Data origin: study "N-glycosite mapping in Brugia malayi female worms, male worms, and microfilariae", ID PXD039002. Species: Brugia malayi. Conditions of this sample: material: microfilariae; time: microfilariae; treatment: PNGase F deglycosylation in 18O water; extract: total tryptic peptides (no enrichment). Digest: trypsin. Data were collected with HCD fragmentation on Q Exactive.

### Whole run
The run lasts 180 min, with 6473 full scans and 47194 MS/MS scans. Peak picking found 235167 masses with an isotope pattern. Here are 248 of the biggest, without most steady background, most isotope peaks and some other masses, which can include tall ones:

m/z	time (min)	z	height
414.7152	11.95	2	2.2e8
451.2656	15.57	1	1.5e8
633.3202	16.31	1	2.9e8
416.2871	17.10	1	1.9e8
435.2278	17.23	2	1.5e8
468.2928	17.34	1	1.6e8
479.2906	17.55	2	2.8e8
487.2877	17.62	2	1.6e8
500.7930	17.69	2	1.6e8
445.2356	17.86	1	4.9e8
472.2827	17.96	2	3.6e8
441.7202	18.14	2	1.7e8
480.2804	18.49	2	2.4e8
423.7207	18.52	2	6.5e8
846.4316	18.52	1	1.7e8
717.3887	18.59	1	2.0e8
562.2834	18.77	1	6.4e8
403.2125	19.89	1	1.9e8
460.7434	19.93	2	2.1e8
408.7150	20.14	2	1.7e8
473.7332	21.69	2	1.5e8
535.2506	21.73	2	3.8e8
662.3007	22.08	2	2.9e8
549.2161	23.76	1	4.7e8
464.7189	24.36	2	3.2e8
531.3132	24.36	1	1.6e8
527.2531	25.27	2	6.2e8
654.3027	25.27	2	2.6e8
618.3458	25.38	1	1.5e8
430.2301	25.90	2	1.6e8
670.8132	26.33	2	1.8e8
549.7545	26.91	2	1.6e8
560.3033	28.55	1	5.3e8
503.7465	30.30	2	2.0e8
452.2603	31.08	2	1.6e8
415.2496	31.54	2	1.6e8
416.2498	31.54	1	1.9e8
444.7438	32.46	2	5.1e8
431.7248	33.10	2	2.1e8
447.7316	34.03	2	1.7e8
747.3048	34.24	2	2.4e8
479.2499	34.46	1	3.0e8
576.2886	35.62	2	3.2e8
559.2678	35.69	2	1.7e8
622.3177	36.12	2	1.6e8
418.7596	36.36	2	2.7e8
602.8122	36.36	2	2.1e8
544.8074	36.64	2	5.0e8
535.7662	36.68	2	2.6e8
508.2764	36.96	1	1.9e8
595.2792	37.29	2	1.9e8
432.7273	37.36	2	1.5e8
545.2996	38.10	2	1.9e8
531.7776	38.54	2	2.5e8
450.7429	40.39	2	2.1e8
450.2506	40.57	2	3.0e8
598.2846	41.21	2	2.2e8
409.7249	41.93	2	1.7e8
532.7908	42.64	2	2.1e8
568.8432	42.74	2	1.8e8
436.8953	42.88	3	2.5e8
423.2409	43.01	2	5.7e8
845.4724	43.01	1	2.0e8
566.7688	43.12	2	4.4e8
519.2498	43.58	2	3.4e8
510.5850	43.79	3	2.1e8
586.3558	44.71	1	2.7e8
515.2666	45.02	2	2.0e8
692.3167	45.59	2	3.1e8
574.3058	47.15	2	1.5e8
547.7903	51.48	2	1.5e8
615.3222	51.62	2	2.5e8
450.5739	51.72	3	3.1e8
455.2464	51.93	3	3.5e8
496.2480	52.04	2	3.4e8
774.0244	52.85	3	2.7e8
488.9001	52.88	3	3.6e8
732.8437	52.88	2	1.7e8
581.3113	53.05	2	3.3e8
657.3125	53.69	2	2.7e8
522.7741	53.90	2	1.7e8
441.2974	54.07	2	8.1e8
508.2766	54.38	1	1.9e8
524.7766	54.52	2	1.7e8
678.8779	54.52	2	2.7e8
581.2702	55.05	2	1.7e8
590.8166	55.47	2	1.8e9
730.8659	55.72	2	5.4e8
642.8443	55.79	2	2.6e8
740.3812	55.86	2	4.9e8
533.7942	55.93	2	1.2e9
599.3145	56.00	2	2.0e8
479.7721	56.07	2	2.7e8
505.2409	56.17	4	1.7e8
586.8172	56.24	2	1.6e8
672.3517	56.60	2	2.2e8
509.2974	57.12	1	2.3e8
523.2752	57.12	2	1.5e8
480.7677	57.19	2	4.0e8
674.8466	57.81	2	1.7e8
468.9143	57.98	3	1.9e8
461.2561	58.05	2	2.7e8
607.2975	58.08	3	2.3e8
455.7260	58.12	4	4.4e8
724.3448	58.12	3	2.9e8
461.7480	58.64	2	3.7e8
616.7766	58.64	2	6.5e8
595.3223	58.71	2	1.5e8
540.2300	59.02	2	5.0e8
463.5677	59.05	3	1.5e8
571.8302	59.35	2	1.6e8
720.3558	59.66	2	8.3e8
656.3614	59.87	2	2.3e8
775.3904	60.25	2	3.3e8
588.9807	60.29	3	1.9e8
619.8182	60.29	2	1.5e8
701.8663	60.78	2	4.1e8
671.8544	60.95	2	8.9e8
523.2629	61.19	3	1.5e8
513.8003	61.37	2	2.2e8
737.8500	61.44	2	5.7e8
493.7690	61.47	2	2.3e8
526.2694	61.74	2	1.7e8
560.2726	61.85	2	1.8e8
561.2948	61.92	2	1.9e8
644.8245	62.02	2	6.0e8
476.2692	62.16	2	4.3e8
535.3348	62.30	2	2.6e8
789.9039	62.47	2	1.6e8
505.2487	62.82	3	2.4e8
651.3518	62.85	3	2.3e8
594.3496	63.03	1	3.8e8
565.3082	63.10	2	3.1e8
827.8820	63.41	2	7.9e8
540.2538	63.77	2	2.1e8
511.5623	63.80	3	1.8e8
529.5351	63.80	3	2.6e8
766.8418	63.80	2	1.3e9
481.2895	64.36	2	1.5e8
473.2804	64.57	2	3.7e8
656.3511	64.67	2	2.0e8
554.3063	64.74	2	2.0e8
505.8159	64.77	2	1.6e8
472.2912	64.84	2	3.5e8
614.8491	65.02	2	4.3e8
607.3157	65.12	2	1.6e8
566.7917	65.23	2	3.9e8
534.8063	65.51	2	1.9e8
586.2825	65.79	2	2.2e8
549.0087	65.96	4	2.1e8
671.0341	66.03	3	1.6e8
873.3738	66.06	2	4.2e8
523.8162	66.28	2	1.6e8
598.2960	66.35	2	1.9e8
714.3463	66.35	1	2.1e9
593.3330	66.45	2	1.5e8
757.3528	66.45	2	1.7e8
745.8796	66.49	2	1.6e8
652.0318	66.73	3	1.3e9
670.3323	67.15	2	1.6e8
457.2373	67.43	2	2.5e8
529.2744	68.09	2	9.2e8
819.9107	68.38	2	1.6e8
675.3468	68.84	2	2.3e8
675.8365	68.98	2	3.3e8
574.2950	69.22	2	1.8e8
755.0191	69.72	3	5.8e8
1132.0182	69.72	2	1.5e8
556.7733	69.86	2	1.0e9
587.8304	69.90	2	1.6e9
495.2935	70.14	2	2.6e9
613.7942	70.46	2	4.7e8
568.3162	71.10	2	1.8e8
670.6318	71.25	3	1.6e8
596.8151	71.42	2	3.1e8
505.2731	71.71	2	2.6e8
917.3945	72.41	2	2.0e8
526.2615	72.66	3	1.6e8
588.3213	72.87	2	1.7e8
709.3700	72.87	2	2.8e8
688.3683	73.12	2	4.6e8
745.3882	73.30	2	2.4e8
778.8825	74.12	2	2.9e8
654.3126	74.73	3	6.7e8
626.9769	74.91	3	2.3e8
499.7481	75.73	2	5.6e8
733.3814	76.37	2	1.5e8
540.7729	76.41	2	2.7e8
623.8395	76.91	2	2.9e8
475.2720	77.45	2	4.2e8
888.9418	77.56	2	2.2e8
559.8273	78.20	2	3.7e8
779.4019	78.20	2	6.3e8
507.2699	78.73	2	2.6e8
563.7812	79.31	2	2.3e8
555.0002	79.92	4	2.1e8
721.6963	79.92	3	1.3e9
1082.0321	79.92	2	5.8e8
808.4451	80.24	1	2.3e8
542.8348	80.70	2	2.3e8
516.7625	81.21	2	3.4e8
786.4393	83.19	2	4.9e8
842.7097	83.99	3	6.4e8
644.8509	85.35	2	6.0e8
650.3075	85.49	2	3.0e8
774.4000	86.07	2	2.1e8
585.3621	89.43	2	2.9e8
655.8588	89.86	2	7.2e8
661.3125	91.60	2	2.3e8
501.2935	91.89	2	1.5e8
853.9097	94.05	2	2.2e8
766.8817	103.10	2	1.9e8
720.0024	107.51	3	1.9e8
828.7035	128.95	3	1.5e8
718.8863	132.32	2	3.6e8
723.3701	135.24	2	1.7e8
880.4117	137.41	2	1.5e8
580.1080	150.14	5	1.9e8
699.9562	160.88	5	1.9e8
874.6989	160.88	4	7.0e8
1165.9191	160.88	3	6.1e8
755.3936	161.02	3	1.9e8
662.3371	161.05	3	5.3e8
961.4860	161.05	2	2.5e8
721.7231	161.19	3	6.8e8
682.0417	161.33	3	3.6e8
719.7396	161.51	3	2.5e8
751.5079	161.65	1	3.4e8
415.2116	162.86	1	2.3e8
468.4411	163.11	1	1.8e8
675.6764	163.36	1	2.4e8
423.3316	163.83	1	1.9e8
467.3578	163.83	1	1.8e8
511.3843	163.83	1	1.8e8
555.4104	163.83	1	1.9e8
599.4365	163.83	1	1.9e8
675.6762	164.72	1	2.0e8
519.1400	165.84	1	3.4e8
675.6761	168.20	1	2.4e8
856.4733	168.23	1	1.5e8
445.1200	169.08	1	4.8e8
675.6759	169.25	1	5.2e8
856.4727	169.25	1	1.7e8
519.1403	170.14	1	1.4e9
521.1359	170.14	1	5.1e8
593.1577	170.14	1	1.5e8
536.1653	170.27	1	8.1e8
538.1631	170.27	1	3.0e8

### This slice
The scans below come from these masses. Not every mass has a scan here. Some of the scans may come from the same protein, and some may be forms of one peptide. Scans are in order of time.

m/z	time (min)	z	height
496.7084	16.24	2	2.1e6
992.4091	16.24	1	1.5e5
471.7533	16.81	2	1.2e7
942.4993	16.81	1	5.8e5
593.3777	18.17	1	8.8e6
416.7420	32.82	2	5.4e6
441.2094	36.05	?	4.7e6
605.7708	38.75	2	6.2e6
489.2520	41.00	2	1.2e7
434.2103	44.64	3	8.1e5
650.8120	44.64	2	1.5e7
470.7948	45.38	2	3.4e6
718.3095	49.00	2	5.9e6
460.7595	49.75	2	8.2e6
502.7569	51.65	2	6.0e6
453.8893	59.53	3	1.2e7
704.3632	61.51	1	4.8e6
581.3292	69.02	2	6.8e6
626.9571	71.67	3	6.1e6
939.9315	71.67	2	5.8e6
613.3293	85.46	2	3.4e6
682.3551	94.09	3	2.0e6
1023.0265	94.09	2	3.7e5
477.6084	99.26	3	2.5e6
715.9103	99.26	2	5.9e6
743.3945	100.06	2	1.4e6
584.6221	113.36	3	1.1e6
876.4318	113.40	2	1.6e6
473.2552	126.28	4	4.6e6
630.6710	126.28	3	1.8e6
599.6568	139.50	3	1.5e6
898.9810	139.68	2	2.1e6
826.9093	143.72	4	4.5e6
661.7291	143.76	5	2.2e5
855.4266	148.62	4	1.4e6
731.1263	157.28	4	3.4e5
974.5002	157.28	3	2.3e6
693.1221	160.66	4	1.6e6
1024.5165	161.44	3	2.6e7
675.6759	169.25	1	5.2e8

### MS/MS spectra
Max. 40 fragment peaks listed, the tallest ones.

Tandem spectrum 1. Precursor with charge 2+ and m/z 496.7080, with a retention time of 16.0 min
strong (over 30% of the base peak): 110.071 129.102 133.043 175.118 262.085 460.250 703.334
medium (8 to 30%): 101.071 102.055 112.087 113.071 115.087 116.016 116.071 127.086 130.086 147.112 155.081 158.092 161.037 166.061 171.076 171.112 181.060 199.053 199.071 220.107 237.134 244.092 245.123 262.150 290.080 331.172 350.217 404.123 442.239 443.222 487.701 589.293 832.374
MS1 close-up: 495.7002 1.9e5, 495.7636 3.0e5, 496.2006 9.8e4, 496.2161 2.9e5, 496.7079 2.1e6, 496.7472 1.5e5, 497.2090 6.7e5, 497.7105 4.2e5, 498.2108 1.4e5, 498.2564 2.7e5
Peptide candidates:
1. C[Carbamidomethyl]ENEPTSR, 0.99
Peak identities:
- 102.055: imm E
- 112.087: imm R-NH3
- 133.043: a1
- 158.092: y1-NH3
- 175.118: y1
- 244.092: internal EN
- 245.123: y2-NH3
- 262.085: a2
- 262.150: y2
- 290.080: b2
- 404.123: b3
- 442.239: y4-H2O
- 443.222: y4-NH3
- 460.250: y4
- 487.701: precursor-H2O^2+
- 589.293: y5
- 703.334: y6
- 832.374: y7

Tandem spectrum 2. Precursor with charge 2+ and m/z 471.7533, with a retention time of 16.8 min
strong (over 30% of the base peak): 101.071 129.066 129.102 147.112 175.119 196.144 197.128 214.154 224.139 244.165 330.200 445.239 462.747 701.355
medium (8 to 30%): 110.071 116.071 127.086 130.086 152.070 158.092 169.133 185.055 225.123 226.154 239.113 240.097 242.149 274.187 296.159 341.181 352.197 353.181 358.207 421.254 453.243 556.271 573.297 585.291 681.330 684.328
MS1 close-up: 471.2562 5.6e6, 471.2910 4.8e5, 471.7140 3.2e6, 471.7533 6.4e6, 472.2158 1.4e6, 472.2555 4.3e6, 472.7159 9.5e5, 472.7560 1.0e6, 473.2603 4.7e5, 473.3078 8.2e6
Peptide candidates:
1. QIQQSNPK, 0.99
Peak identities:
- 101.071: a1
- 129.102: y1-H2O
- 130.086: y1-NH3
- 147.112: y1
- 214.154: a2
- 224.139: b2-H2O
- 225.123: b2-NH3
- 226.154: y2-H2O
- 242.149: b2
- 244.165: y2
- 341.181: y3-NH3
- 352.197: b3-H2O
- 353.181: b3-NH3
- 358.207: y3
- 445.239: y4
- 462.747: precursor-H2O^2+
- 556.271: y5-NH3
- 573.297: y5
- 681.330: b6-H2O
- 684.328: y6-NH3
- 701.355: y6

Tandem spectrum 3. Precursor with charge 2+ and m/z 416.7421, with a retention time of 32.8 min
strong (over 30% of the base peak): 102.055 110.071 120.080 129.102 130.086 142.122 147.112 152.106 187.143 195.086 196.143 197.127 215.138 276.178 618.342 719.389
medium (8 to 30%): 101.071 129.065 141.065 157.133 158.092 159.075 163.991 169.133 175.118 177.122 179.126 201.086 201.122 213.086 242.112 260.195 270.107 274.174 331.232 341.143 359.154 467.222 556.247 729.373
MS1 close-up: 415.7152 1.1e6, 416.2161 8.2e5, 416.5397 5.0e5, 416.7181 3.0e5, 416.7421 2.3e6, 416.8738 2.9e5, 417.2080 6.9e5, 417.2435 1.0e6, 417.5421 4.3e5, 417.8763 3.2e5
Peptide candidates:
1. LTGTEALK, 0.80
2. ITASEALK, 0.10
More than one sequence is compatible with the scan.
Peak identities for the leading candidate:
- 102.055: imm E
- 129.102: y1-H2O
- 130.086: y1-NH3
- 147.112: y1
- 187.143: a2
- 197.127: b2-H2O
- 215.138: b2
- 260.195: y2
- 331.232: y3
- 359.154: internal GTEA
- 618.342: y6
- 719.389: y7

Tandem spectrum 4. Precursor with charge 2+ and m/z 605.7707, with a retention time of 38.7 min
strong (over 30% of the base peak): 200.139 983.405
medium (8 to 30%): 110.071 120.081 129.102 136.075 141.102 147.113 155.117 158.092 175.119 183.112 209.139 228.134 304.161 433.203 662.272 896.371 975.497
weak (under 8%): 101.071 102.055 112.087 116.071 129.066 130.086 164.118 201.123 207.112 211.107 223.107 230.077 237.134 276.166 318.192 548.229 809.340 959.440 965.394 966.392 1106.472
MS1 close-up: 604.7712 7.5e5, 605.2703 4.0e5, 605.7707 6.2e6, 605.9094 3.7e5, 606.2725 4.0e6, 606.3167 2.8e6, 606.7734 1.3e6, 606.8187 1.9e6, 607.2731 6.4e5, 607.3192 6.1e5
Peptide candidates:
1. NISSFNDEER, 0.99
Peak identities:
- 102.055: imm E
- 112.087: imm R-NH3
- 120.081: imm F
- 158.092: y1-NH3
- 175.119: y1
- 183.112: internal IS-H2O
- 200.139: a2
- 201.123: internal IS
- 211.107: b2-NH3
- 228.134: b2
- 230.077: internal ND
- 304.161: y2
- 433.203: y3
- 548.229: y4
- 662.272: y5
- 809.340: y6
- 896.371: y7
- 965.394: y8-H2O
- 966.392: y8-H2O M+1
- 983.405: y8

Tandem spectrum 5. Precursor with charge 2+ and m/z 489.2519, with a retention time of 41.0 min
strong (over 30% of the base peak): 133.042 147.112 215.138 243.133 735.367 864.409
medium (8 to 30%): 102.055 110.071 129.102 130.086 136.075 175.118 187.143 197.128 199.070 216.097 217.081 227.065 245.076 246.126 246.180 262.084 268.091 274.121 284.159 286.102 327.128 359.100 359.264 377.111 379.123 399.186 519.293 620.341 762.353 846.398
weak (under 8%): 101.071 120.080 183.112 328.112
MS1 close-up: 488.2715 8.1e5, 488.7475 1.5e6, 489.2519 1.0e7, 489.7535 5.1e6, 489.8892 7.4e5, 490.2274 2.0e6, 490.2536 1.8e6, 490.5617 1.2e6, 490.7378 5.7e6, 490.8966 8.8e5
Peptide candidates:
1. LEDTC[Carbamidomethyl]LVK, 0.99
Peak identities:
- 102.055: imm E
- 129.102: y1-H2O
- 130.086: y1-NH3
- 133.042: imm C(cam)
- 147.112: y1
- 199.070: internal DT-H2O
- 215.138: a2
- 217.081: internal DT
- 227.065: internal ED-H2O
- 243.133: b2
- 245.076: internal ED
- 246.126: internal C[Carbamidomethyl]L-CO
- 246.180: y2
- 262.084: internal TC[Carbamidomethyl]
- 274.121: internal C[Carbamidomethyl]L
- 359.100: internal DTC[Carbamidomethyl]-H2O
- 359.264: y3
- 377.111: internal DTC[Carbamidomethyl]
- 519.293: y4
- 620.341: y5
- 735.367: y6
- 846.398: y7-H2O
- 864.409: y7

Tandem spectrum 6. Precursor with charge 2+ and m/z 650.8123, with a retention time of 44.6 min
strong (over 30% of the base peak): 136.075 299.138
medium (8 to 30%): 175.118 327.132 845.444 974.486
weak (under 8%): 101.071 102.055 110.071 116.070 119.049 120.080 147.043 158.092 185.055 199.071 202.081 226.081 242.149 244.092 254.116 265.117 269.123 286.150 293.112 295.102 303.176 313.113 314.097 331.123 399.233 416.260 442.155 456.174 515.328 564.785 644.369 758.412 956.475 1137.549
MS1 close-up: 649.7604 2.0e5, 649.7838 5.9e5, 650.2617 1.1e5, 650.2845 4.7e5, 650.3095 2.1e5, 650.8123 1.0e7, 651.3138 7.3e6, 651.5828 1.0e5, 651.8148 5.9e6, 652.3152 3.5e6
Peptide candidates:
1. YYESNEVLQR, 0.99
Peak identities:
- 101.071: imm Q
- 102.055: imm E
- 136.075: imm Y
- 158.092: y1-NH3
- 175.118: y1
- 202.081: internal SN
- 226.081: internal NE-H2O
- 242.149: internal LQ
- 244.092: internal NE
- 265.117: internal YE-CO
- 286.150: y2-NH3
- 293.112: internal YE
- 299.138: a2
- 303.176: y2
- 313.113: internal ESN-H2O
- 327.132: b2
- 331.123: internal ESN
- 399.233: y3-NH3
- 416.260: y3
- 456.174: b3
- 515.328: y4
- 644.369: y5
- 758.412: y6
- 845.444: y7
- 956.475: y8-H2O
- 974.486: y8
- 1137.549: y9

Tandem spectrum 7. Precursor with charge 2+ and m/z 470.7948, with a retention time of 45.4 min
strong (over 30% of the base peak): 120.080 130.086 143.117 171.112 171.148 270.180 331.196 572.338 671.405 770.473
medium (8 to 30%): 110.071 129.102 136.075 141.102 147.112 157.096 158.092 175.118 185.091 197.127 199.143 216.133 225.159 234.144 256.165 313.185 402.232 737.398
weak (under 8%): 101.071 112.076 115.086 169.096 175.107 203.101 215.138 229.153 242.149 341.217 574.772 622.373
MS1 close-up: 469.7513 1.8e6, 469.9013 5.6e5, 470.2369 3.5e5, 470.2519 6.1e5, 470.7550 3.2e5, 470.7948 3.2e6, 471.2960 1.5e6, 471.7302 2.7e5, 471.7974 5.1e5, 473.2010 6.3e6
Peptide candidates:
1. AVVVGLAPSK, 0.99
Peak identities:
- 129.102: y1-H2O
- 130.086: y1-NH3
- 141.102: internal AP-CO
- 143.117: a2
- 147.112: y1
- 157.096: internal VG
- 169.096: internal AP
- 171.112: b2
- 171.148: internal VV-CO
- 185.091: internal PS
- 199.143: internal VV
- 216.133: y2-H2O
- 234.144: y2
- 242.149: internal GLA
- 256.165: internal VVG
- 270.180: b3
- 313.185: y3-H2O
- 331.196: y3
- 341.217: internal VGLA
- 402.232: y4
- 572.338: y6
- 671.405: y7
- 770.473: y8

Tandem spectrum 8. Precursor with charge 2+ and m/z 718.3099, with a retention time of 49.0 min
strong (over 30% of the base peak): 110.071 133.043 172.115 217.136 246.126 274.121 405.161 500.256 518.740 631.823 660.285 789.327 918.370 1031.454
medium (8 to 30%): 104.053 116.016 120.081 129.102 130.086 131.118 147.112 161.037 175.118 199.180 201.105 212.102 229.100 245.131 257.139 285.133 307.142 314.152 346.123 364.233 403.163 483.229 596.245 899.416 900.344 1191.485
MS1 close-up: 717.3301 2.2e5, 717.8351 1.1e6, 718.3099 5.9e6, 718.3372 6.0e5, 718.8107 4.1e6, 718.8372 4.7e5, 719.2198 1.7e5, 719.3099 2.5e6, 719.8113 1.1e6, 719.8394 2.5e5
Peptide candidates:
1. MLC[Carbamidomethyl]IEEC[Carbamidomethyl]PNNR, 0.99
Peak identities:
- 104.053: imm M
- 133.043: imm C(cam)
- 175.118: y1
- 212.102: internal PN
- 217.136: a2
- 245.131: b2
- 246.126: internal LC[Carbamidomethyl]-CO
- 274.121: internal LC[Carbamidomethyl]
- 403.163: internal C[Carbamidomethyl]IE
- 405.161: b3
- 483.229: y4-NH3
- 500.256: y4
- 596.245: y9^2+
- 660.285: y5
- 789.327: y6
- 918.370: y7
- 1031.454: y8
- 1191.485: y9

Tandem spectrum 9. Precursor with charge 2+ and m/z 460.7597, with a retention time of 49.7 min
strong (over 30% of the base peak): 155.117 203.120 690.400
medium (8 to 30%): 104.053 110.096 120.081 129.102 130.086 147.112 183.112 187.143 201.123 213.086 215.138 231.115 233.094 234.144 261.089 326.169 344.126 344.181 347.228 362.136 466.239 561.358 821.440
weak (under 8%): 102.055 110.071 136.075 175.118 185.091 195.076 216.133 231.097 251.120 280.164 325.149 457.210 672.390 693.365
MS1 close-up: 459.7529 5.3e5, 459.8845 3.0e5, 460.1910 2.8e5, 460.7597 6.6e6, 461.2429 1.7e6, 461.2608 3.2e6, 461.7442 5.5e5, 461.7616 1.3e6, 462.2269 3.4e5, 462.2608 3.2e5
Peptide candidates:
1. VMETLLSK, 0.99
Peak identities:
- 102.055: imm E
- 104.053: imm M
- 129.102: y1-H2O
- 130.086: y1-NH3
- 147.112: y1
- 183.112: internal LS-H2O
- 187.143: internal TL-CO
- 201.123: internal LS
- 203.120: a2
- 213.086: internal ET-H2O
- 215.138: internal TL
- 216.133: y2-H2O
- 231.097: internal ET
- 231.115: b2
- 233.094: internal ME-CO
- 234.144: y2
- 261.089: internal ME
- 326.169: internal ETL-H2O
- 344.126: internal MET-H2O
- 344.181: internal ETL
- 347.228: y3
- 362.136: internal MET
- 561.358: y5
- 672.390: y6-H2O
- 690.400: y6
- 821.440: y7

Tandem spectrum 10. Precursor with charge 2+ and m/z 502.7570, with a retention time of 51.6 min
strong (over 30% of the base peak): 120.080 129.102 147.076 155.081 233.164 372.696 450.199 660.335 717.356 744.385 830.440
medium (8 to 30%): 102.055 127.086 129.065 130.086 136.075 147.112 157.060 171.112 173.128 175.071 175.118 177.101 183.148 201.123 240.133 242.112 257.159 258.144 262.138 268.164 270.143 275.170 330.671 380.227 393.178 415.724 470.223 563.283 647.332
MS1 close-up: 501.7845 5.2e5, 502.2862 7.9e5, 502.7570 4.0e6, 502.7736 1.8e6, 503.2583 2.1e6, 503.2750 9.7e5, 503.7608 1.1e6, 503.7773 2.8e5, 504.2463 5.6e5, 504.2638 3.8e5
Peptide candidates:
1. SSLGPLGMDK, 0.99
Peak identities:
- 127.086: internal GP-CO
- 129.102: y1-H2O
- 130.086: y1-NH3
- 147.076: a2
- 147.112: y1
- 155.081: internal GP
- 157.060: b2-H2O
- 171.112: internal LG
- 173.128: internal SL-CO
- 175.071: b2
- 201.123: internal SL
- 240.133: internal SLG-H2O
- 258.144: internal SLG
- 262.138: y2
- 268.164: internal LGP
- 270.143: b3-H2O
- 330.671: y6^2+
- 393.178: y3
- 415.724: y8^2+
- 450.199: y4
- 563.283: y5
- 660.335: y6
- 717.356: y7
- 830.440: y8

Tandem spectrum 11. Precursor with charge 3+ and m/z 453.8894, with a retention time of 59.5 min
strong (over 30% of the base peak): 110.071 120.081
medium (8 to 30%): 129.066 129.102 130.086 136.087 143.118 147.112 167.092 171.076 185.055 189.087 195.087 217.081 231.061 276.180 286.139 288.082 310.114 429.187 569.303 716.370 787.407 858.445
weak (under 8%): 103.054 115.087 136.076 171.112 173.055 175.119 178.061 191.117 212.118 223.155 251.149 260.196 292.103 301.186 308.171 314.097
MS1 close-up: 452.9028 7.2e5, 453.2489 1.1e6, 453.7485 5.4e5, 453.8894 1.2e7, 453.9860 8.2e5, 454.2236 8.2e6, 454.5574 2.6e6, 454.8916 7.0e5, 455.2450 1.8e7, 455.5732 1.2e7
Peptide candidates:
1. TDDGLAAFDGHLK, 0.99
Peak identities:
- 110.071: imm H
- 120.081: imm F
- 129.102: y1-H2O
- 130.086: y1-NH3
- 143.118: internal GL-CO
- 147.112: y1
- 167.092: internal GH-CO
- 171.112: internal GL
- 173.055: internal DG
- 189.087: a2
- 195.087: internal GH
- 217.081: b2
- 223.155: internal HL-CO
- 231.061: internal DD
- 251.149: internal HL
- 260.196: y2
- 286.139: internal DGL
- 288.082: internal DDG
- 308.171: internal GHL
- 310.114: internal DGH
- 314.097: b3-H2O
- 569.303: y5
- 716.370: y6
- 787.407: y7
- 858.445: y8

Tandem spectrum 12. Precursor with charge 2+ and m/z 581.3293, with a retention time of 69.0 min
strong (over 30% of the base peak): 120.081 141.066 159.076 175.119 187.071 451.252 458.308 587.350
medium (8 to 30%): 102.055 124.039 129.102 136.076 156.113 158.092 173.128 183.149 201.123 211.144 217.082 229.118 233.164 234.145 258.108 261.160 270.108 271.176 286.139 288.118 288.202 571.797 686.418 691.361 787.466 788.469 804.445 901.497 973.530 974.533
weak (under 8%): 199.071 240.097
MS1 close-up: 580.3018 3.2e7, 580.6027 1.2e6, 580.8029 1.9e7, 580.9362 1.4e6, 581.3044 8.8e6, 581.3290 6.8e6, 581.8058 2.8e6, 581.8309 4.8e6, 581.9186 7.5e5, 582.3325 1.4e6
Peptide candidates:
1. LFPLEQSISK, 0.90
Peak identities:
- 102.055: imm E
- 120.081: imm F
- 129.102: y1-H2O
- 233.164: a2
- 234.145: y2
- 261.160: b2
- 451.252: y8^2+
- 691.361: y6
- 804.445: y7
- 901.497: y8
Probably mixed in: GEADTVEGLLR [z=2] - y1 175.119, b2 187.071, b3 258.108, y2 288.202, y4 458.308, y5 587.350, y6 686.418, y7 787.466, y9 973.530

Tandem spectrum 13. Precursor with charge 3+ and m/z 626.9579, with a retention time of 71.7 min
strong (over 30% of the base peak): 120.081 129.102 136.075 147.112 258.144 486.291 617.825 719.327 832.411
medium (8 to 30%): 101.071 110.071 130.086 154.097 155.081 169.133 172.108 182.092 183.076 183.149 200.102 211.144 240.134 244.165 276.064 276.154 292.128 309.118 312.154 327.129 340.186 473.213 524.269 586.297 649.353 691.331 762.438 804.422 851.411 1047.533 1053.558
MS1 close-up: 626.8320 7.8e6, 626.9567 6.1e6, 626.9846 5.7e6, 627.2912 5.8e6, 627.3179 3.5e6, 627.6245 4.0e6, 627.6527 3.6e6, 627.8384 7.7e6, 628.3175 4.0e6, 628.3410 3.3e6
Peptide candidates:
1. LGVDC[Carbamidomethyl]LAVGTNDMEEQK, 0.60
Peak identities:
- 101.071: imm Q
- 129.102: y1-H2O
- 130.086: y1-NH3
- 147.112: y1
- 258.144: y2-NH3
Probably mixed in: QASGFLYPLEK [z=2] - b2 200.102, y2 276.154, y4 486.291, y5 649.353, y6 762.438, y9 1053.558

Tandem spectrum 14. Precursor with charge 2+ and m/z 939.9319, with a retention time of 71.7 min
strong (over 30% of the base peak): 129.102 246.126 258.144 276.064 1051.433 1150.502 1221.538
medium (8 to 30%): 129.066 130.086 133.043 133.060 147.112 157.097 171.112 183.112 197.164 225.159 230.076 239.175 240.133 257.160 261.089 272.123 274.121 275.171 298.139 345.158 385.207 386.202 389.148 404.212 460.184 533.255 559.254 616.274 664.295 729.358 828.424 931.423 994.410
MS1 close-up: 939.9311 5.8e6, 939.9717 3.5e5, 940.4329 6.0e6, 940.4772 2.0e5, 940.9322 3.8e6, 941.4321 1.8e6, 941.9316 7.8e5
Peptide candidates:
1. LGVDC[Carbamidomethyl]LAVGTNDMEEQK, 0.99
Peak identities:
- 129.102: y1-H2O
- 130.086: y1-NH3
- 133.043: imm C(cam)
- 147.112: y1
- 157.097: internal GV
- 171.112: b2
- 230.076: internal ND
- 246.126: internal C[Carbamidomethyl]L-CO
- 257.160: y2-H2O
- 258.144: y2-NH3
- 261.089: internal ME
- 272.123: internal GVD
- 274.121: internal C[Carbamidomethyl]L
- 275.171: y2
- 276.064: internal DC[Carbamidomethyl]
- 345.158: internal C[Carbamidomethyl]LA
- 385.207: b4
- 386.202: y3-H2O
- 389.148: internal DC[Carbamidomethyl]L
- 404.212: y3
- 460.184: internal DC[Carbamidomethyl]LA
- 533.255: y4
- 664.295: y5
- 729.358: b7
- 828.424: b8
- 931.423: precursor-NH3^2+
- 994.410: y8
- 1051.433: y9
- 1150.502: y10
- 1221.538: y11

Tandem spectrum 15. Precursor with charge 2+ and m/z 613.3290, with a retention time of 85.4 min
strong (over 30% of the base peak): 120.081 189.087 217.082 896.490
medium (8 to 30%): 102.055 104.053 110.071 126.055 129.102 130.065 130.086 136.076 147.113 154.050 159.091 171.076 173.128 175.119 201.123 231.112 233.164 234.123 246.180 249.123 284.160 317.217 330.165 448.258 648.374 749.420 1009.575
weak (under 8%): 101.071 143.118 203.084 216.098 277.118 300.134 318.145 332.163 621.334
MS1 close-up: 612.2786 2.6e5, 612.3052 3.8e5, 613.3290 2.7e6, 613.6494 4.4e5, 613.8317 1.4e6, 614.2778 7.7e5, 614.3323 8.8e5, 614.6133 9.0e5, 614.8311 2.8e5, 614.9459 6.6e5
Peptide candidates:
1. SEIFTSLMAVK, 0.99
Peak identities:
- 102.055: imm E
- 104.053: imm M
- 120.081: imm F
- 129.102: y1-H2O
- 130.086: y1-NH3
- 147.113: y1
- 173.128: internal SL-CO
- 189.087: a2
- 201.123: internal SL
- 203.084: internal MA
- 217.082: b2
- 231.112: internal FT-H2O
- 246.180: y2
- 249.123: internal FT
- 317.217: y3
- 330.165: b3
- 332.163: internal SLM
- 448.258: y4
- 648.374: y6
- 749.420: y7
- 896.490: y8
- 1009.575: y9

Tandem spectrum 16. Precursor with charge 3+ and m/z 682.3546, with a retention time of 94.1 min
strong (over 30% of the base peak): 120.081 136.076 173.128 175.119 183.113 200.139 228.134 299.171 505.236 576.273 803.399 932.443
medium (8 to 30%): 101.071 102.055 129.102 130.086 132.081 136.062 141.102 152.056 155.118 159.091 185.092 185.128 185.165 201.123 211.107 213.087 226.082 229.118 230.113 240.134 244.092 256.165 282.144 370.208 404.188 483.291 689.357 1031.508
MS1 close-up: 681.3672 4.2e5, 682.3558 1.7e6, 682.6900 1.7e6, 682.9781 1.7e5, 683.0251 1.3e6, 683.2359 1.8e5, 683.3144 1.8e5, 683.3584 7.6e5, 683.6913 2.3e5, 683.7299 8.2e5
Peptide candidates:
1. NLAAIVETTTVENIATNDR, 0.99
Peak identities:
- 102.055: imm E
- 173.128: internal TV-CO
- 175.119: y1
- 183.113: internal TV-H2O
- 185.128: internal LA
- 200.139: a2
- 201.123: internal TV
- 211.107: b2-NH3
- 226.082: internal EN-H2O
- 228.134: b2
- 229.118: internal VE
- 244.092: internal EN
- 256.165: internal LAA
- 282.144: b3-NH3
- 299.171: b3
- 370.208: b4
- 404.188: y3
- 483.291: b5
- 505.236: y4
- 576.273: y5
- 689.357: y6
- 803.399: y7
- 932.443: y8
- 1031.508: y9

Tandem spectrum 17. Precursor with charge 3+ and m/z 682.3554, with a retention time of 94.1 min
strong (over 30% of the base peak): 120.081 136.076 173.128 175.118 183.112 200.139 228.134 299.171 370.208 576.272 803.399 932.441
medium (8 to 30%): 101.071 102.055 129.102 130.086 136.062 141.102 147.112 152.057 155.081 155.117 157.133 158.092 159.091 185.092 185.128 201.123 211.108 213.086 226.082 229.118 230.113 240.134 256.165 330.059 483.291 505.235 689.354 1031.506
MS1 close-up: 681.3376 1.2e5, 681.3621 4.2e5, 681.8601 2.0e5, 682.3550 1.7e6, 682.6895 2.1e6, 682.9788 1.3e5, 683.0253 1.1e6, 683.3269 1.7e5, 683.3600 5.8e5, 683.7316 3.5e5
Same precursor as scan 16 and at about the same time. Recurring here: that scan's b5, y1, y4, y5, y6, y7, y8 and y9.
Peptide candidates:
1. NLAAIVETTTVENIATNDR, 0.99
Peak identities:
- 102.055: imm E
- 157.133: internal LA-CO
- 158.092: y1-NH3
- 173.128: internal TV-CO
- 175.118: y1
- 183.112: internal TV-H2O
- 185.128: internal LA
- 200.139: a2
- 201.123: internal TV
- 211.108: b2-NH3
- 228.134: b2
- 229.118: internal VE
- 256.165: internal LAA
- 299.171: b3
- 370.208: b4
- 483.291: b5
- 505.235: y4
- 576.272: y5
- 689.354: y6
- 803.399: y7
- 932.441: y8
- 1031.506: y9

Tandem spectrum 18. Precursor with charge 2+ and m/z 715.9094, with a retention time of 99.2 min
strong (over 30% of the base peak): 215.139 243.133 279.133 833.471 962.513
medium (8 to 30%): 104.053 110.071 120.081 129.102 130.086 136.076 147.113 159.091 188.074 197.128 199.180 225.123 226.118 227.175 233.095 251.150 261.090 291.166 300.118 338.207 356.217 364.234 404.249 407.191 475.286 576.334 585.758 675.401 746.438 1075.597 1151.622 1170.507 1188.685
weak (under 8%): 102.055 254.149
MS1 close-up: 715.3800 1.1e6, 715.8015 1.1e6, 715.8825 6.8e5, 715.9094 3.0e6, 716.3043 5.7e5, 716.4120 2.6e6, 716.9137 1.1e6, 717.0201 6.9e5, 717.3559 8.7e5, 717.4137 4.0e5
Peptide candidates:
1. ELLIESAVTALGSK, 0.99
Peak identities:
- 102.055: a1
- 129.102: y1-H2O
- 130.086: y1-NH3
- 147.113: y1
- 199.180: internal LL-CO
- 215.139: a2
- 225.123: b2-H2O
- 227.175: internal LL
- 243.133: b2
- 291.166: y3
- 338.207: y7^2+
- 356.217: b3
- 404.249: y4
- 475.286: y5
- 576.334: y6
- 675.401: y7
- 746.438: y8
- 833.471: y9
- 962.513: y10
- 1075.597: y11
- 1188.685: y12

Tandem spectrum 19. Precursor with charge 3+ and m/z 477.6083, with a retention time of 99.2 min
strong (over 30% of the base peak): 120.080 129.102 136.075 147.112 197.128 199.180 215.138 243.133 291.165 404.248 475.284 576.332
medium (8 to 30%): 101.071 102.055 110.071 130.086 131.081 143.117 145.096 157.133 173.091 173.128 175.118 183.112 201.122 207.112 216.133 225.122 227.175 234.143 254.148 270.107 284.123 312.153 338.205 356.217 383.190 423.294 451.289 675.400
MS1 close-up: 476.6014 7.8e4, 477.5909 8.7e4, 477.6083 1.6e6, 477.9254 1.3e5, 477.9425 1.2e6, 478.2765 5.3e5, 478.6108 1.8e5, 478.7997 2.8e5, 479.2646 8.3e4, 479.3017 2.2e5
The same neutral mass as scan 18, in a different charge state and at about the same time. The peaks in common include scan 18's b3, y1, y3, y4, y5, y6, y7 and y7^2+.
Peptide candidates:
1. ELLIESAVTALGSK, 0.99
Peak identities:
- 102.055: a1
- 129.102: y1-H2O
- 130.086: y1-NH3
- 145.096: internal TA-CO
- 147.112: y1
- 173.091: internal TA
- 173.128: internal VT-CO
- 183.112: internal VT-H2O
- 199.180: internal LL-CO
- 201.122: internal VT
- 215.138: a2
- 216.133: y2-H2O
- 225.122: b2-H2O
- 227.175: internal LL
- 234.143: y2
- 243.133: b2
- 291.165: y3
- 338.205: y7^2+
- 356.217: b3
- 404.248: y4
- 451.289: b4-H2O
- 475.284: y5
- 576.332: y6
- 675.400: y7

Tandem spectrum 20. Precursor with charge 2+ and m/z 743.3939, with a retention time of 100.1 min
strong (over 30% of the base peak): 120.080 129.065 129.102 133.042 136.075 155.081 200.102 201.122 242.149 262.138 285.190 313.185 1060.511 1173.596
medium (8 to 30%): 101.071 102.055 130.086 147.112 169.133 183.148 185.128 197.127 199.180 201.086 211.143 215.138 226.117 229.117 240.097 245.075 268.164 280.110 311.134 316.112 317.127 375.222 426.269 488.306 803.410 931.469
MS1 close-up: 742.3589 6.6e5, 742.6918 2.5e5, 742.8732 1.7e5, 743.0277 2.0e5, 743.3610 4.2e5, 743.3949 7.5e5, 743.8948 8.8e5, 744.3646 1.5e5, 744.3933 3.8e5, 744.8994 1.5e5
Peptide candidates:
1. AGALLEQAEDLLDK, 0.99
Peak identities:
- 101.071: a2
- 102.055: imm E
- 129.065: b2
- 129.102: y1-H2O
- 130.086: y1-NH3
- 147.112: y1
- 200.102: b3
- 242.149: internal GAL
- 262.138: y2
- 285.190: a4
- 313.185: b4
- 316.112: internal AED
- 375.222: y3
- 426.269: b5
- 488.306: y4
- 803.410: y7
- 931.469: y8
- 1060.511: y9
- 1173.596: y10

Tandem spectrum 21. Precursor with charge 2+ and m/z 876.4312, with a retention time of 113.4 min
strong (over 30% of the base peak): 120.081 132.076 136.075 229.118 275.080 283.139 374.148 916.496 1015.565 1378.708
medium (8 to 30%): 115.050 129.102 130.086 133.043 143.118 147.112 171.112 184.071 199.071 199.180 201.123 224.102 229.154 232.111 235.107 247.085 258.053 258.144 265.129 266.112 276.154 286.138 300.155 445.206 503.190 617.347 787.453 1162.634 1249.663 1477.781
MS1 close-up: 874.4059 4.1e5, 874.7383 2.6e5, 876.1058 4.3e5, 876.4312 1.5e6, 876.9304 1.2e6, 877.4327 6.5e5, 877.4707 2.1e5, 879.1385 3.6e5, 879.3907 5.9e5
Peptide candidates:
1. NC[Carbamidomethyl]VESFVEAVDLIEK, 0.99
Peak identities:
- 120.081: imm F
- 129.102: y1-H2O
- 130.086: y1-NH3
- 133.043: imm C(cam)
- 143.118: internal AV-CO
- 147.112: y1
- 171.112: internal AV
- 201.123: internal VE-CO
- 229.118: internal VE
- 235.107: internal SF
- 247.085: a2
- 258.053: b2-NH3
- 258.144: y2-H2O
- 275.080: b2
- 276.154: y2
- 286.138: internal AVD
- 300.155: internal VEA
- 374.148: b3
- 503.190: b4
- 617.347: y5
- 787.453: y7
- 916.496: y8
- 1015.565: y9
- 1162.634: y10
- 1249.663: y11
- 1378.708: y12
- 1477.781: y13

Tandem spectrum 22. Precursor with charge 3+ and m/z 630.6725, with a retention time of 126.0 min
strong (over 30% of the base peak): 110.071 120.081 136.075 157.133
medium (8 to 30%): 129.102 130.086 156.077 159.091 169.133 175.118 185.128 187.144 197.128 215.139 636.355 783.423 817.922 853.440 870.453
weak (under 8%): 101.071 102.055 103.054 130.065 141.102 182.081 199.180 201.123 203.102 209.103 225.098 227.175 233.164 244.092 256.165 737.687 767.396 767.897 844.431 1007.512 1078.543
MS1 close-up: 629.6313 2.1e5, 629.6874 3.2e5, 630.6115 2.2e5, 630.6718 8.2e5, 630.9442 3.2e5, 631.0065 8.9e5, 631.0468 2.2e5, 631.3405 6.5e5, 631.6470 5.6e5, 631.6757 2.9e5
Peptide candidates:
1. ALATLENVAHSFPIHNR, 0.99
Peak identities:
- 102.055: imm E
- 110.071: imm H
- 120.081: imm F
- 157.133: a2
- 175.118: y1
- 185.128: b2
- 187.144: internal TL-CO
- 197.128: internal TL-H2O
- 209.103: internal AH
- 215.139: internal TL
- 225.098: internal HS
- 244.092: internal EN
- 256.165: b3
- 636.355: y5
- 767.396: y13^2+
- 767.897: y13^2+ M+1
- 783.423: y6
- 817.922: y14^2+
- 844.431: y15-H2O^2+
- 853.440: y15^2+
- 870.453: y7
- 1007.512: y8
- 1078.543: y9

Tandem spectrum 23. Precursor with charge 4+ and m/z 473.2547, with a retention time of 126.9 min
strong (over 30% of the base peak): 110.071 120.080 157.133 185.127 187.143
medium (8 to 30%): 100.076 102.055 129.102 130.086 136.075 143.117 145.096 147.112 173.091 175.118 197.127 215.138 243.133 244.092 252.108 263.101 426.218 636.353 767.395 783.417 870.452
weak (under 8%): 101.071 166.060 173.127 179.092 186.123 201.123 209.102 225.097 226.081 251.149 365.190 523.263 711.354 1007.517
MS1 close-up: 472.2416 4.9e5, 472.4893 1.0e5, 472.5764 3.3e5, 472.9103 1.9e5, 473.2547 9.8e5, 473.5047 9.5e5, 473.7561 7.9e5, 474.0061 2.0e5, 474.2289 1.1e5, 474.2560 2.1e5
Same neutral mass as scan 22, in a different charge state. Shared peaks include scan 22's b2, y1, y5, y6, y7, y8 and y13^2+.
Peptide candidates:
1. ALATLENVAHSFPIHNR, 0.99
Peak identities:
- 102.055: imm E
- 110.071: imm H
- 120.080: imm F
- 145.096: internal AT-CO
- 157.133: a2
- 173.091: internal AT
- 175.118: y1
- 185.127: b2
- 187.143: internal TL-CO
- 197.127: internal TL-H2O
- 209.102: internal AH
- 215.138: internal TL
- 225.097: internal HS
- 226.081: internal EN-H2O
- 243.133: internal LE
- 244.092: internal EN
- 251.149: internal IH
- 252.108: internal HN
- 365.190: internal IHN
- 426.218: y3
- 636.353: y5
- 767.395: y13^2+
- 783.417: y6
- 870.452: y7
- 1007.517: y8

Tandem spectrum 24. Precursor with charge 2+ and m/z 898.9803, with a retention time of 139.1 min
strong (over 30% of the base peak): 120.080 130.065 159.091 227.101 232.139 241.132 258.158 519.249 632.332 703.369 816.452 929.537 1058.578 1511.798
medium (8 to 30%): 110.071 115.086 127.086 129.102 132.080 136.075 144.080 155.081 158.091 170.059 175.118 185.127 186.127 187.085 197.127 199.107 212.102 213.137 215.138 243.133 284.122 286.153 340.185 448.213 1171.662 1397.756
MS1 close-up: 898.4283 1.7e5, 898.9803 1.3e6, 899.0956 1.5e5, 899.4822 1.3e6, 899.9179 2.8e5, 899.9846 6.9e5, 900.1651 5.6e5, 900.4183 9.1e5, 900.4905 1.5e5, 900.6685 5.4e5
Peptide candidates:
1. WVGGPEIELIAIATDGR, 0.99
Peak identities:
- 127.086: internal GP-CO
- 155.081: internal GP
- 158.091: y1-NH3
- 159.091: imm W
- 175.118: y1
- 185.127: internal IA
- 199.107: internal PE-CO
- 212.102: internal GGP
- 215.138: internal EI-CO
- 227.101: internal PE
- 232.139: y2
- 243.133: internal EI
- 258.158: a2
- 284.122: internal GPE
- 286.153: b2
- 340.185: internal PEI
- 448.213: y4
- 519.249: y5
- 632.332: y6
- 703.369: y7
- 816.452: y8
- 929.537: y9
- 1058.578: y10
- 1171.662: y11
- 1397.756: y13
- 1511.798: y15

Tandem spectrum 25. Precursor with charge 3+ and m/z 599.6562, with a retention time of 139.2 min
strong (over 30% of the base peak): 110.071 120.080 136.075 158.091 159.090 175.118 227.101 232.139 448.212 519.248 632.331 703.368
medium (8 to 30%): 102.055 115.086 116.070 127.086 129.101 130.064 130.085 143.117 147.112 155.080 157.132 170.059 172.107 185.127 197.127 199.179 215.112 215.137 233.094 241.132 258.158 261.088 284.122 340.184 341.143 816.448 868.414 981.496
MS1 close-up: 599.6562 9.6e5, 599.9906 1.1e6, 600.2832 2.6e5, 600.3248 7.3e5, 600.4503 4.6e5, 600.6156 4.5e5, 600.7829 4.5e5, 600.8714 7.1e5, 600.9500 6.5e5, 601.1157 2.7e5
Same neutral mass as scan 24, at another charge and at about the same time. Recurring here: scan 24's y1, y2, y4, y5, y6, y7 and y8.
Peptide candidates:
1. WVGGPEIELIAIATDGR, 0.99
Peak identities:
- 102.055: imm E
- 127.086: internal GP-CO
- 155.080: internal GP
- 157.132: internal IA-CO
- 158.091: y1-NH3
- 159.090: imm W
- 175.118: y1
- 185.127: internal IA
- 215.112: y2-NH3
- 227.101: internal PE
- 232.139: y2
- 258.158: a2
- 284.122: internal GPE
- 340.184: internal PEI
- 341.143: internal GGPE
- 448.212: y4
- 519.248: y5
- 632.331: y6
- 703.368: y7
- 816.448: y8
- 868.414: b8
- 981.496: b9

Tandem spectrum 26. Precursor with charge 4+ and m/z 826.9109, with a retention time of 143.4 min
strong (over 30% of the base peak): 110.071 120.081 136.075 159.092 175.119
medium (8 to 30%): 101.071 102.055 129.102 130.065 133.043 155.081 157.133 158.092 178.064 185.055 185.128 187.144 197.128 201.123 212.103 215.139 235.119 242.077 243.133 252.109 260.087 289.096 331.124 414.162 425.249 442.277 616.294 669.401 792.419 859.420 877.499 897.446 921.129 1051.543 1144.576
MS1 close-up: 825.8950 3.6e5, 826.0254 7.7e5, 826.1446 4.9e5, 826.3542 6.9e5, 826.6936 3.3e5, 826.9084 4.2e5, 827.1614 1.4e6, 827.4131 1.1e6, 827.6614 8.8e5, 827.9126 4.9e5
Peptide candidates:
1. DSGATLAIC[Carbamidomethyl]QWGFDDEANHLLLAHNLPAVR, 0.90
Peak identities:
- 101.071: imm Q
- 102.055: imm E
- 110.071: imm H
- 120.081: imm F
- 133.043: imm C(cam)
- 157.133: internal LA-CO
- 158.092: y1-NH3
- 159.092: imm W
- 175.119: y1
- 185.055: b2-H2O
- 185.128: internal LA
- 187.144: internal TL-CO
- 197.128: internal TL-H2O
- 215.139: internal TL
- 242.077: b3-H2O
- 252.109: internal NH
- 260.087: b3
- 289.096: internal C[Carbamidomethyl]Q
- 331.124: b4
- 414.162: b5-H2O
- 425.249: y4-NH3
- 442.277: y4
- 616.294: b7
- 669.401: y6
- 859.420: y22^3+
- 877.499: y8
- 1051.543: y19^2+
- 1144.576: y20^2+

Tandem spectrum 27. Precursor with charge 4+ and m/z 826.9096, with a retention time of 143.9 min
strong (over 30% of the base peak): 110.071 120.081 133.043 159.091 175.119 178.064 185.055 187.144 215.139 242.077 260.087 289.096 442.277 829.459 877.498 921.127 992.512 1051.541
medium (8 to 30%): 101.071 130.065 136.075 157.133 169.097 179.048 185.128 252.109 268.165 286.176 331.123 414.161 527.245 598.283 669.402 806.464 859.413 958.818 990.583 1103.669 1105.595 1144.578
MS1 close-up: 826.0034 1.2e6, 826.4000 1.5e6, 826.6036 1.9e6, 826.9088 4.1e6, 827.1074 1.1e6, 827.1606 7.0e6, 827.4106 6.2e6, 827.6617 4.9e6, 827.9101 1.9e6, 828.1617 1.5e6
The same precursor as scan 26. Shared peaks include that scan's b4, y1, y4, y6, y8, y19^2+, y20^2+ and y22^3+.
Peptide candidates:
1. DSGATLAIC[Carbamidomethyl]QWGFDDEANHLLLAHNLPAVR, 0.90
Peak identities:
- 101.071: imm Q
- 110.071: imm H
- 120.081: imm F
- 133.043: imm C(cam)
- 157.133: internal LA-CO
- 159.091: imm W
- 169.097: internal PA
- 175.119: y1
- 185.055: b2-H2O
- 185.128: internal LA
- 187.144: internal TL-CO
- 215.139: internal TL
- 242.077: b3-H2O
- 252.109: internal NH
- 260.087: b3
- 268.165: internal PAV
- 286.176: internal ATL
- 289.096: internal C[Carbamidomethyl]Q
- 331.123: b4
- 414.161: b5-H2O
- 442.277: y4
- 527.245: b6-H2O
- 598.283: b7-H2O
- 669.402: y6
- 806.464: y7
- 859.413: y22^3+
- 877.498: y8
- 990.583: y9
- 1051.541: y19^2+
- 1103.669: y10
- 1144.578: y20^2+

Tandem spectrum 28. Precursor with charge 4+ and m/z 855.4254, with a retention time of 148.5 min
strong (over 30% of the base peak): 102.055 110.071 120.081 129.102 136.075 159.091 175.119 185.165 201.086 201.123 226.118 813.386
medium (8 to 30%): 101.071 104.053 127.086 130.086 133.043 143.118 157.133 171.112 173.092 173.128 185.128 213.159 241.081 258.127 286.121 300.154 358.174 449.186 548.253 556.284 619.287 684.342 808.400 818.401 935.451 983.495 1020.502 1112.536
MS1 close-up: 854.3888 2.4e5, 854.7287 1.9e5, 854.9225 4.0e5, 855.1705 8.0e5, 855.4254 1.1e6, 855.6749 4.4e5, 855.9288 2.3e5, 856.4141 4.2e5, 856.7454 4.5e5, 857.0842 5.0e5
Peptide candidates:
1. IVYGGGAAEISC[Carbamidomethyl]SLAVAEEADKIEGIEQYAFR with an M+2 precursor, 0.90
Peak identities:
- 101.071: imm Q
- 102.055: imm E
- 120.081: imm F
- 133.043: imm C(cam)
- 136.075: imm Y
- 175.119: y1
- 185.165: a2
- 213.159: b2
- 300.154: internal VAE
- 548.253: y9-NH3^2+
- 556.284: y4
- 684.342: y5
- 813.386: y6
- 818.401: b9
- 983.495: y8
- 1112.536: y9

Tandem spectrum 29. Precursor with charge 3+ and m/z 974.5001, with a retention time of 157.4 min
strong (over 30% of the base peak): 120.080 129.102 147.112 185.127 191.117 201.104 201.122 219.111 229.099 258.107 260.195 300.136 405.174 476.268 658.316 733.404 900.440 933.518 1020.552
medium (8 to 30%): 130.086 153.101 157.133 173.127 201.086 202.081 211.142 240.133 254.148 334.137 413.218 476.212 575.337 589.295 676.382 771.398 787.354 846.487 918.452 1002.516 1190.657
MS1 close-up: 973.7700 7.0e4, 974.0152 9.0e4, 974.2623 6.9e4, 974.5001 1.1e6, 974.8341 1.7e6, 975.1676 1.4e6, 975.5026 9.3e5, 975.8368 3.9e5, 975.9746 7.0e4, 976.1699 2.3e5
Peptide candidates:
1. AFADALESIPMALAENSGLSSIGTVTDLK, 0.99
Peak identities:
- 120.080: imm F
- 129.102: y1-H2O
- 130.086: y1-NH3
- 147.112: y1
- 157.133: internal AL-CO
- 173.127: internal SI-CO
- 185.127: internal AL
- 191.117: a2
- 201.086: internal AE
- 201.104: internal PM-CO
- 201.122: internal SI
- 202.081: internal NS
- 211.142: internal IP
- 219.111: b2
- 229.099: internal PM
- 258.107: internal ADA
- 260.195: y2
- 300.136: internal PMA
- 334.137: internal FAD
- 405.174: b4
- 413.218: internal IPMA
- 476.212: b5
- 476.268: y4
- 575.337: y5
- 589.295: b6
- 676.382: y6
- 733.404: y7
- 787.354: b8-H2O
- 846.487: y8
- 900.440: b9-H2O
- 918.452: b9
- 933.518: y9
- 1002.516: y20^2+
- 1020.552: y10
- 1190.657: y12

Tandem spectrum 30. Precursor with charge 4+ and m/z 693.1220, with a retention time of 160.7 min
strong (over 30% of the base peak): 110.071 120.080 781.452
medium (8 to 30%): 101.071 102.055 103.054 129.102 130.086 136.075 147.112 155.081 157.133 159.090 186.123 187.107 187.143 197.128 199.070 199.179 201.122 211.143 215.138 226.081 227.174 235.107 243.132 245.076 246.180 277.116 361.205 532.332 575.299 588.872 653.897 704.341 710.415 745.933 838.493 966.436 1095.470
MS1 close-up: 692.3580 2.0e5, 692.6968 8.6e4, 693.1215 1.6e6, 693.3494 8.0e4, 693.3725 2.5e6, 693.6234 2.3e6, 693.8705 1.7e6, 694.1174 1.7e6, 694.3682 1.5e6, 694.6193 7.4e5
Peptide candidates:
1. KDNLRPLLLLENAALEDFEDVDVK, 0.99
Peak identities:
- 102.055: imm E
- 120.080: imm F
- 129.102: y1-H2O
- 130.086: y1-NH3
- 147.112: y1
- 199.179: internal LL-CO
- 211.143: internal PL
- 215.138: internal LE-CO
- 227.174: internal LL
- 243.132: internal LE
- 245.076: internal ED
- 246.180: y2
- 277.116: internal FE
- 361.205: y3
- 532.332: b9^2+
- 575.299: y5
- 588.872: b10^2+
- 704.341: y6
- 710.415: b12^2+
- 745.933: b13^2+
- 781.452: b14^2+
- 966.436: y8
- 1095.470: y9

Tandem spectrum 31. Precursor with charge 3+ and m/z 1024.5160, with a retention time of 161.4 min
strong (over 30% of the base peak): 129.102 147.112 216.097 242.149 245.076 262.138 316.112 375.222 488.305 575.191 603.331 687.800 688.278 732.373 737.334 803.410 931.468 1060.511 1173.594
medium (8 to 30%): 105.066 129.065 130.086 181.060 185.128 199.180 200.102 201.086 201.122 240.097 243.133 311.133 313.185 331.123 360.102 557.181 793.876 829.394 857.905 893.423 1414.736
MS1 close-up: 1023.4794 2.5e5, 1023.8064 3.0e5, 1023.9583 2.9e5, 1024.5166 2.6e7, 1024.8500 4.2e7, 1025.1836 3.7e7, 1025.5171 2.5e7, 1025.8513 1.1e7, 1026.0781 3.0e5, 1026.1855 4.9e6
Against scan 20, the neutral mass is about 1585.75 Da heavier. The peaks in common include scan 20's y1, y2, y3, y4, y7, y8, y9 and y10.
Peptide candidates:
1. SQDDEIGDGTTGVVVLAGALLEQAEDLLDK, 0.99
Peak identities:
- 129.065: internal AG
- 129.102: y1-H2O
- 130.086: y1-NH3
- 147.112: y1
- 185.128: internal LA
- 200.102: internal QA
- 201.086: internal AE
- 216.097: b2
- 242.149: internal LAG
- 243.133: internal EI
- 245.076: internal DE
- 262.138: y2
- 313.185: internal LAGA
- 316.112: internal AED
- 331.123: b3
- 360.102: internal DDE
- 375.222: y3
- 488.305: y4
- 557.181: b5-H2O
- 575.191: b5
- 603.331: y5
- 688.278: b6
- 732.373: y6
- 803.410: y7
- 931.468: y8
- 1060.511: y9
- 1173.594: y10
- 1414.736: y13

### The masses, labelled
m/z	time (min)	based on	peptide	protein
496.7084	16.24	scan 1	C[Carbamidomethyl]ENEPTSR	Bm4962 (A0A0K0JGX1)
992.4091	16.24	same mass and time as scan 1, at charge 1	C[Carbamidomethyl]ENEPTSR	Bm4962 (A0A0K0JGX1)
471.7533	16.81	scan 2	QIQQSNPK	Bma-cct-5
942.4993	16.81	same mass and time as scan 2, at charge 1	QIQQSNPK	Bma-cct-5
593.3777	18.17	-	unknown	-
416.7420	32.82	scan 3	LTGTEALK (uncertain)	Bma-cct-5, if the peptide is right
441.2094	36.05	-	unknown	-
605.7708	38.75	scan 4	NISSFNDEER	Bm13887 (A0A1I9GD24)
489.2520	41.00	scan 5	LEDTC[Carbamidomethyl]LVK	Bma-cct-5
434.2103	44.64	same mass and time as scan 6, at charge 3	YYESNEVLQR	Bm4962 (A0A0K0JGX1)
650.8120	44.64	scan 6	YYESNEVLQR	Bm4962 (A0A0K0JGX1)
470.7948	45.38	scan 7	AVVVGLAPSK	Haloacid dehalogenase-like hydrolase domain-containing protein 2 (A0A0H5S4Y8)
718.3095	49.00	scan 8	MLC[Carbamidomethyl]IEEC[Carbamidomethyl]PNNR	Bma-cct-5
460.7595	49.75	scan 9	VMETLLSK	Bma-cct-5
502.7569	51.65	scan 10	SSLGPLGMDK	Bma-cct-5
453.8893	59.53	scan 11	TDDGLAAFDGHLK	Bm13887 (A0A1I9GD24)
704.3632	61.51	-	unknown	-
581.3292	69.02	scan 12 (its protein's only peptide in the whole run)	LFPLEQSISK	bma-nol-16 (rests on one peptide)
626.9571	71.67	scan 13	LGVDC[Carbamidomethyl]LAVGTNDMEEQK (uncertain)	Bma-cct-5, if the peptide is right
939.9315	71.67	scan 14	LGVDC[Carbamidomethyl]LAVGTNDMEEQK	Bma-cct-5
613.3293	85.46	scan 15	SEIFTSLMAVK	Haloacid dehalogenase-like hydrolase domain-containing protein 2 (A0A0H5S4Y8)
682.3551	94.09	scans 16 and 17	NLAAIVETTTVENIATNDR	Bm4962 (A0A0K0JGX1)
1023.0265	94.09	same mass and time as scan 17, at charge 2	NLAAIVETTTVENIATNDR	Bm4962 (A0A0K0JGX1)
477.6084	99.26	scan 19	ELLIESAVTALGSK	Bma-cct-5
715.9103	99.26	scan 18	ELLIESAVTALGSK	Bma-cct-5
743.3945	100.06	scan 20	AGALLEQAEDLLDK	Bma-cct-5
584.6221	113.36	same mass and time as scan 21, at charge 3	NC[Carbamidomethyl]VESFVEAVDLIEK	Haloacid dehalogenase-like hydrolase domain-containing protein 2 (A0A0H5S4Y8)
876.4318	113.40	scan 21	NC[Carbamidomethyl]VESFVEAVDLIEK	Haloacid dehalogenase-like hydrolase domain-containing protein 2 (A0A0H5S4Y8)
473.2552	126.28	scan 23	ALATLENVAHSFPIHNR	Bma-cct-5
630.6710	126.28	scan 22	ALATLENVAHSFPIHNR	Bma-cct-5
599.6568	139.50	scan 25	WVGGPEIELIAIATDGR	Bma-cct-5
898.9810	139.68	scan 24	WVGGPEIELIAIATDGR	Bma-cct-5
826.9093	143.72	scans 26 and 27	DSGATLAIC[Carbamidomethyl]QWGFDDEANHLLLAHNLPAVR	Bma-cct-5
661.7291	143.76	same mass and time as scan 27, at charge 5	DSGATLAIC[Carbamidomethyl]QWGFDDEANHLLLAHNLPAVR	Bma-cct-5
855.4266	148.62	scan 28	IVYGGGAAEISC[Carbamidomethyl]SLAVAEEADKIEGIEQYAFR with an M+2 precursor	Bma-cct-5
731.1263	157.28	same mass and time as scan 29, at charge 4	AFADALESIPMALAENSGLSSIGTVTDLK	Bma-cct-5
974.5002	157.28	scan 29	AFADALESIPMALAENSGLSSIGTVTDLK	Bma-cct-5
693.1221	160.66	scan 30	KDNLRPLLLLENAALEDFEDVDVK	Haloacid dehalogenase-like hydrolase domain-containing protein 2 (A0A0H5S4Y8)
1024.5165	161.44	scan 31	SQDDEIGDGTTGVVVLAGALLEQAEDLLDK	Bma-cct-5
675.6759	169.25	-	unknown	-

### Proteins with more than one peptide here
- Scans 1, 6, 16 and 17: 3 peptides of Bm4962 (Bm4962, A0A0K0JGX1). These scans cover residues 16-34, 218-225 and 239-248 of its 255 residues.
- Scans 2, 5, 8, 9, 10, 14, 18, 19, 20, 22, 23, 24, 25, 26, 27, 28, 29 and 31: 14 peptides of T-complex protein 1 subunit epsilon (Bma-cct-5, A0A4E9F855). These scans cover residues 53-62, 100-129, 147-177, 220-227, 295-341, 372-382, 419-479 and 482-514 of its 539 residues. Scans 3 and 13 may belong here too.
- Scans 4 and 11: 2 peptides of Bm13887 (Bm13887, A0A1I9GD24). These scans cover residues 18-30 and 68-77 of its 221 residues.
- Scans 7, 15, 21 and 30: 4 peptides of Haloacid dehalogenase-like hydrolase domain-containing protein 2 (Bm4901, A0A0H5S4Y8). These scans cover residues 70-80, 85-108, 112-121 and 244-258 of its 262 residues.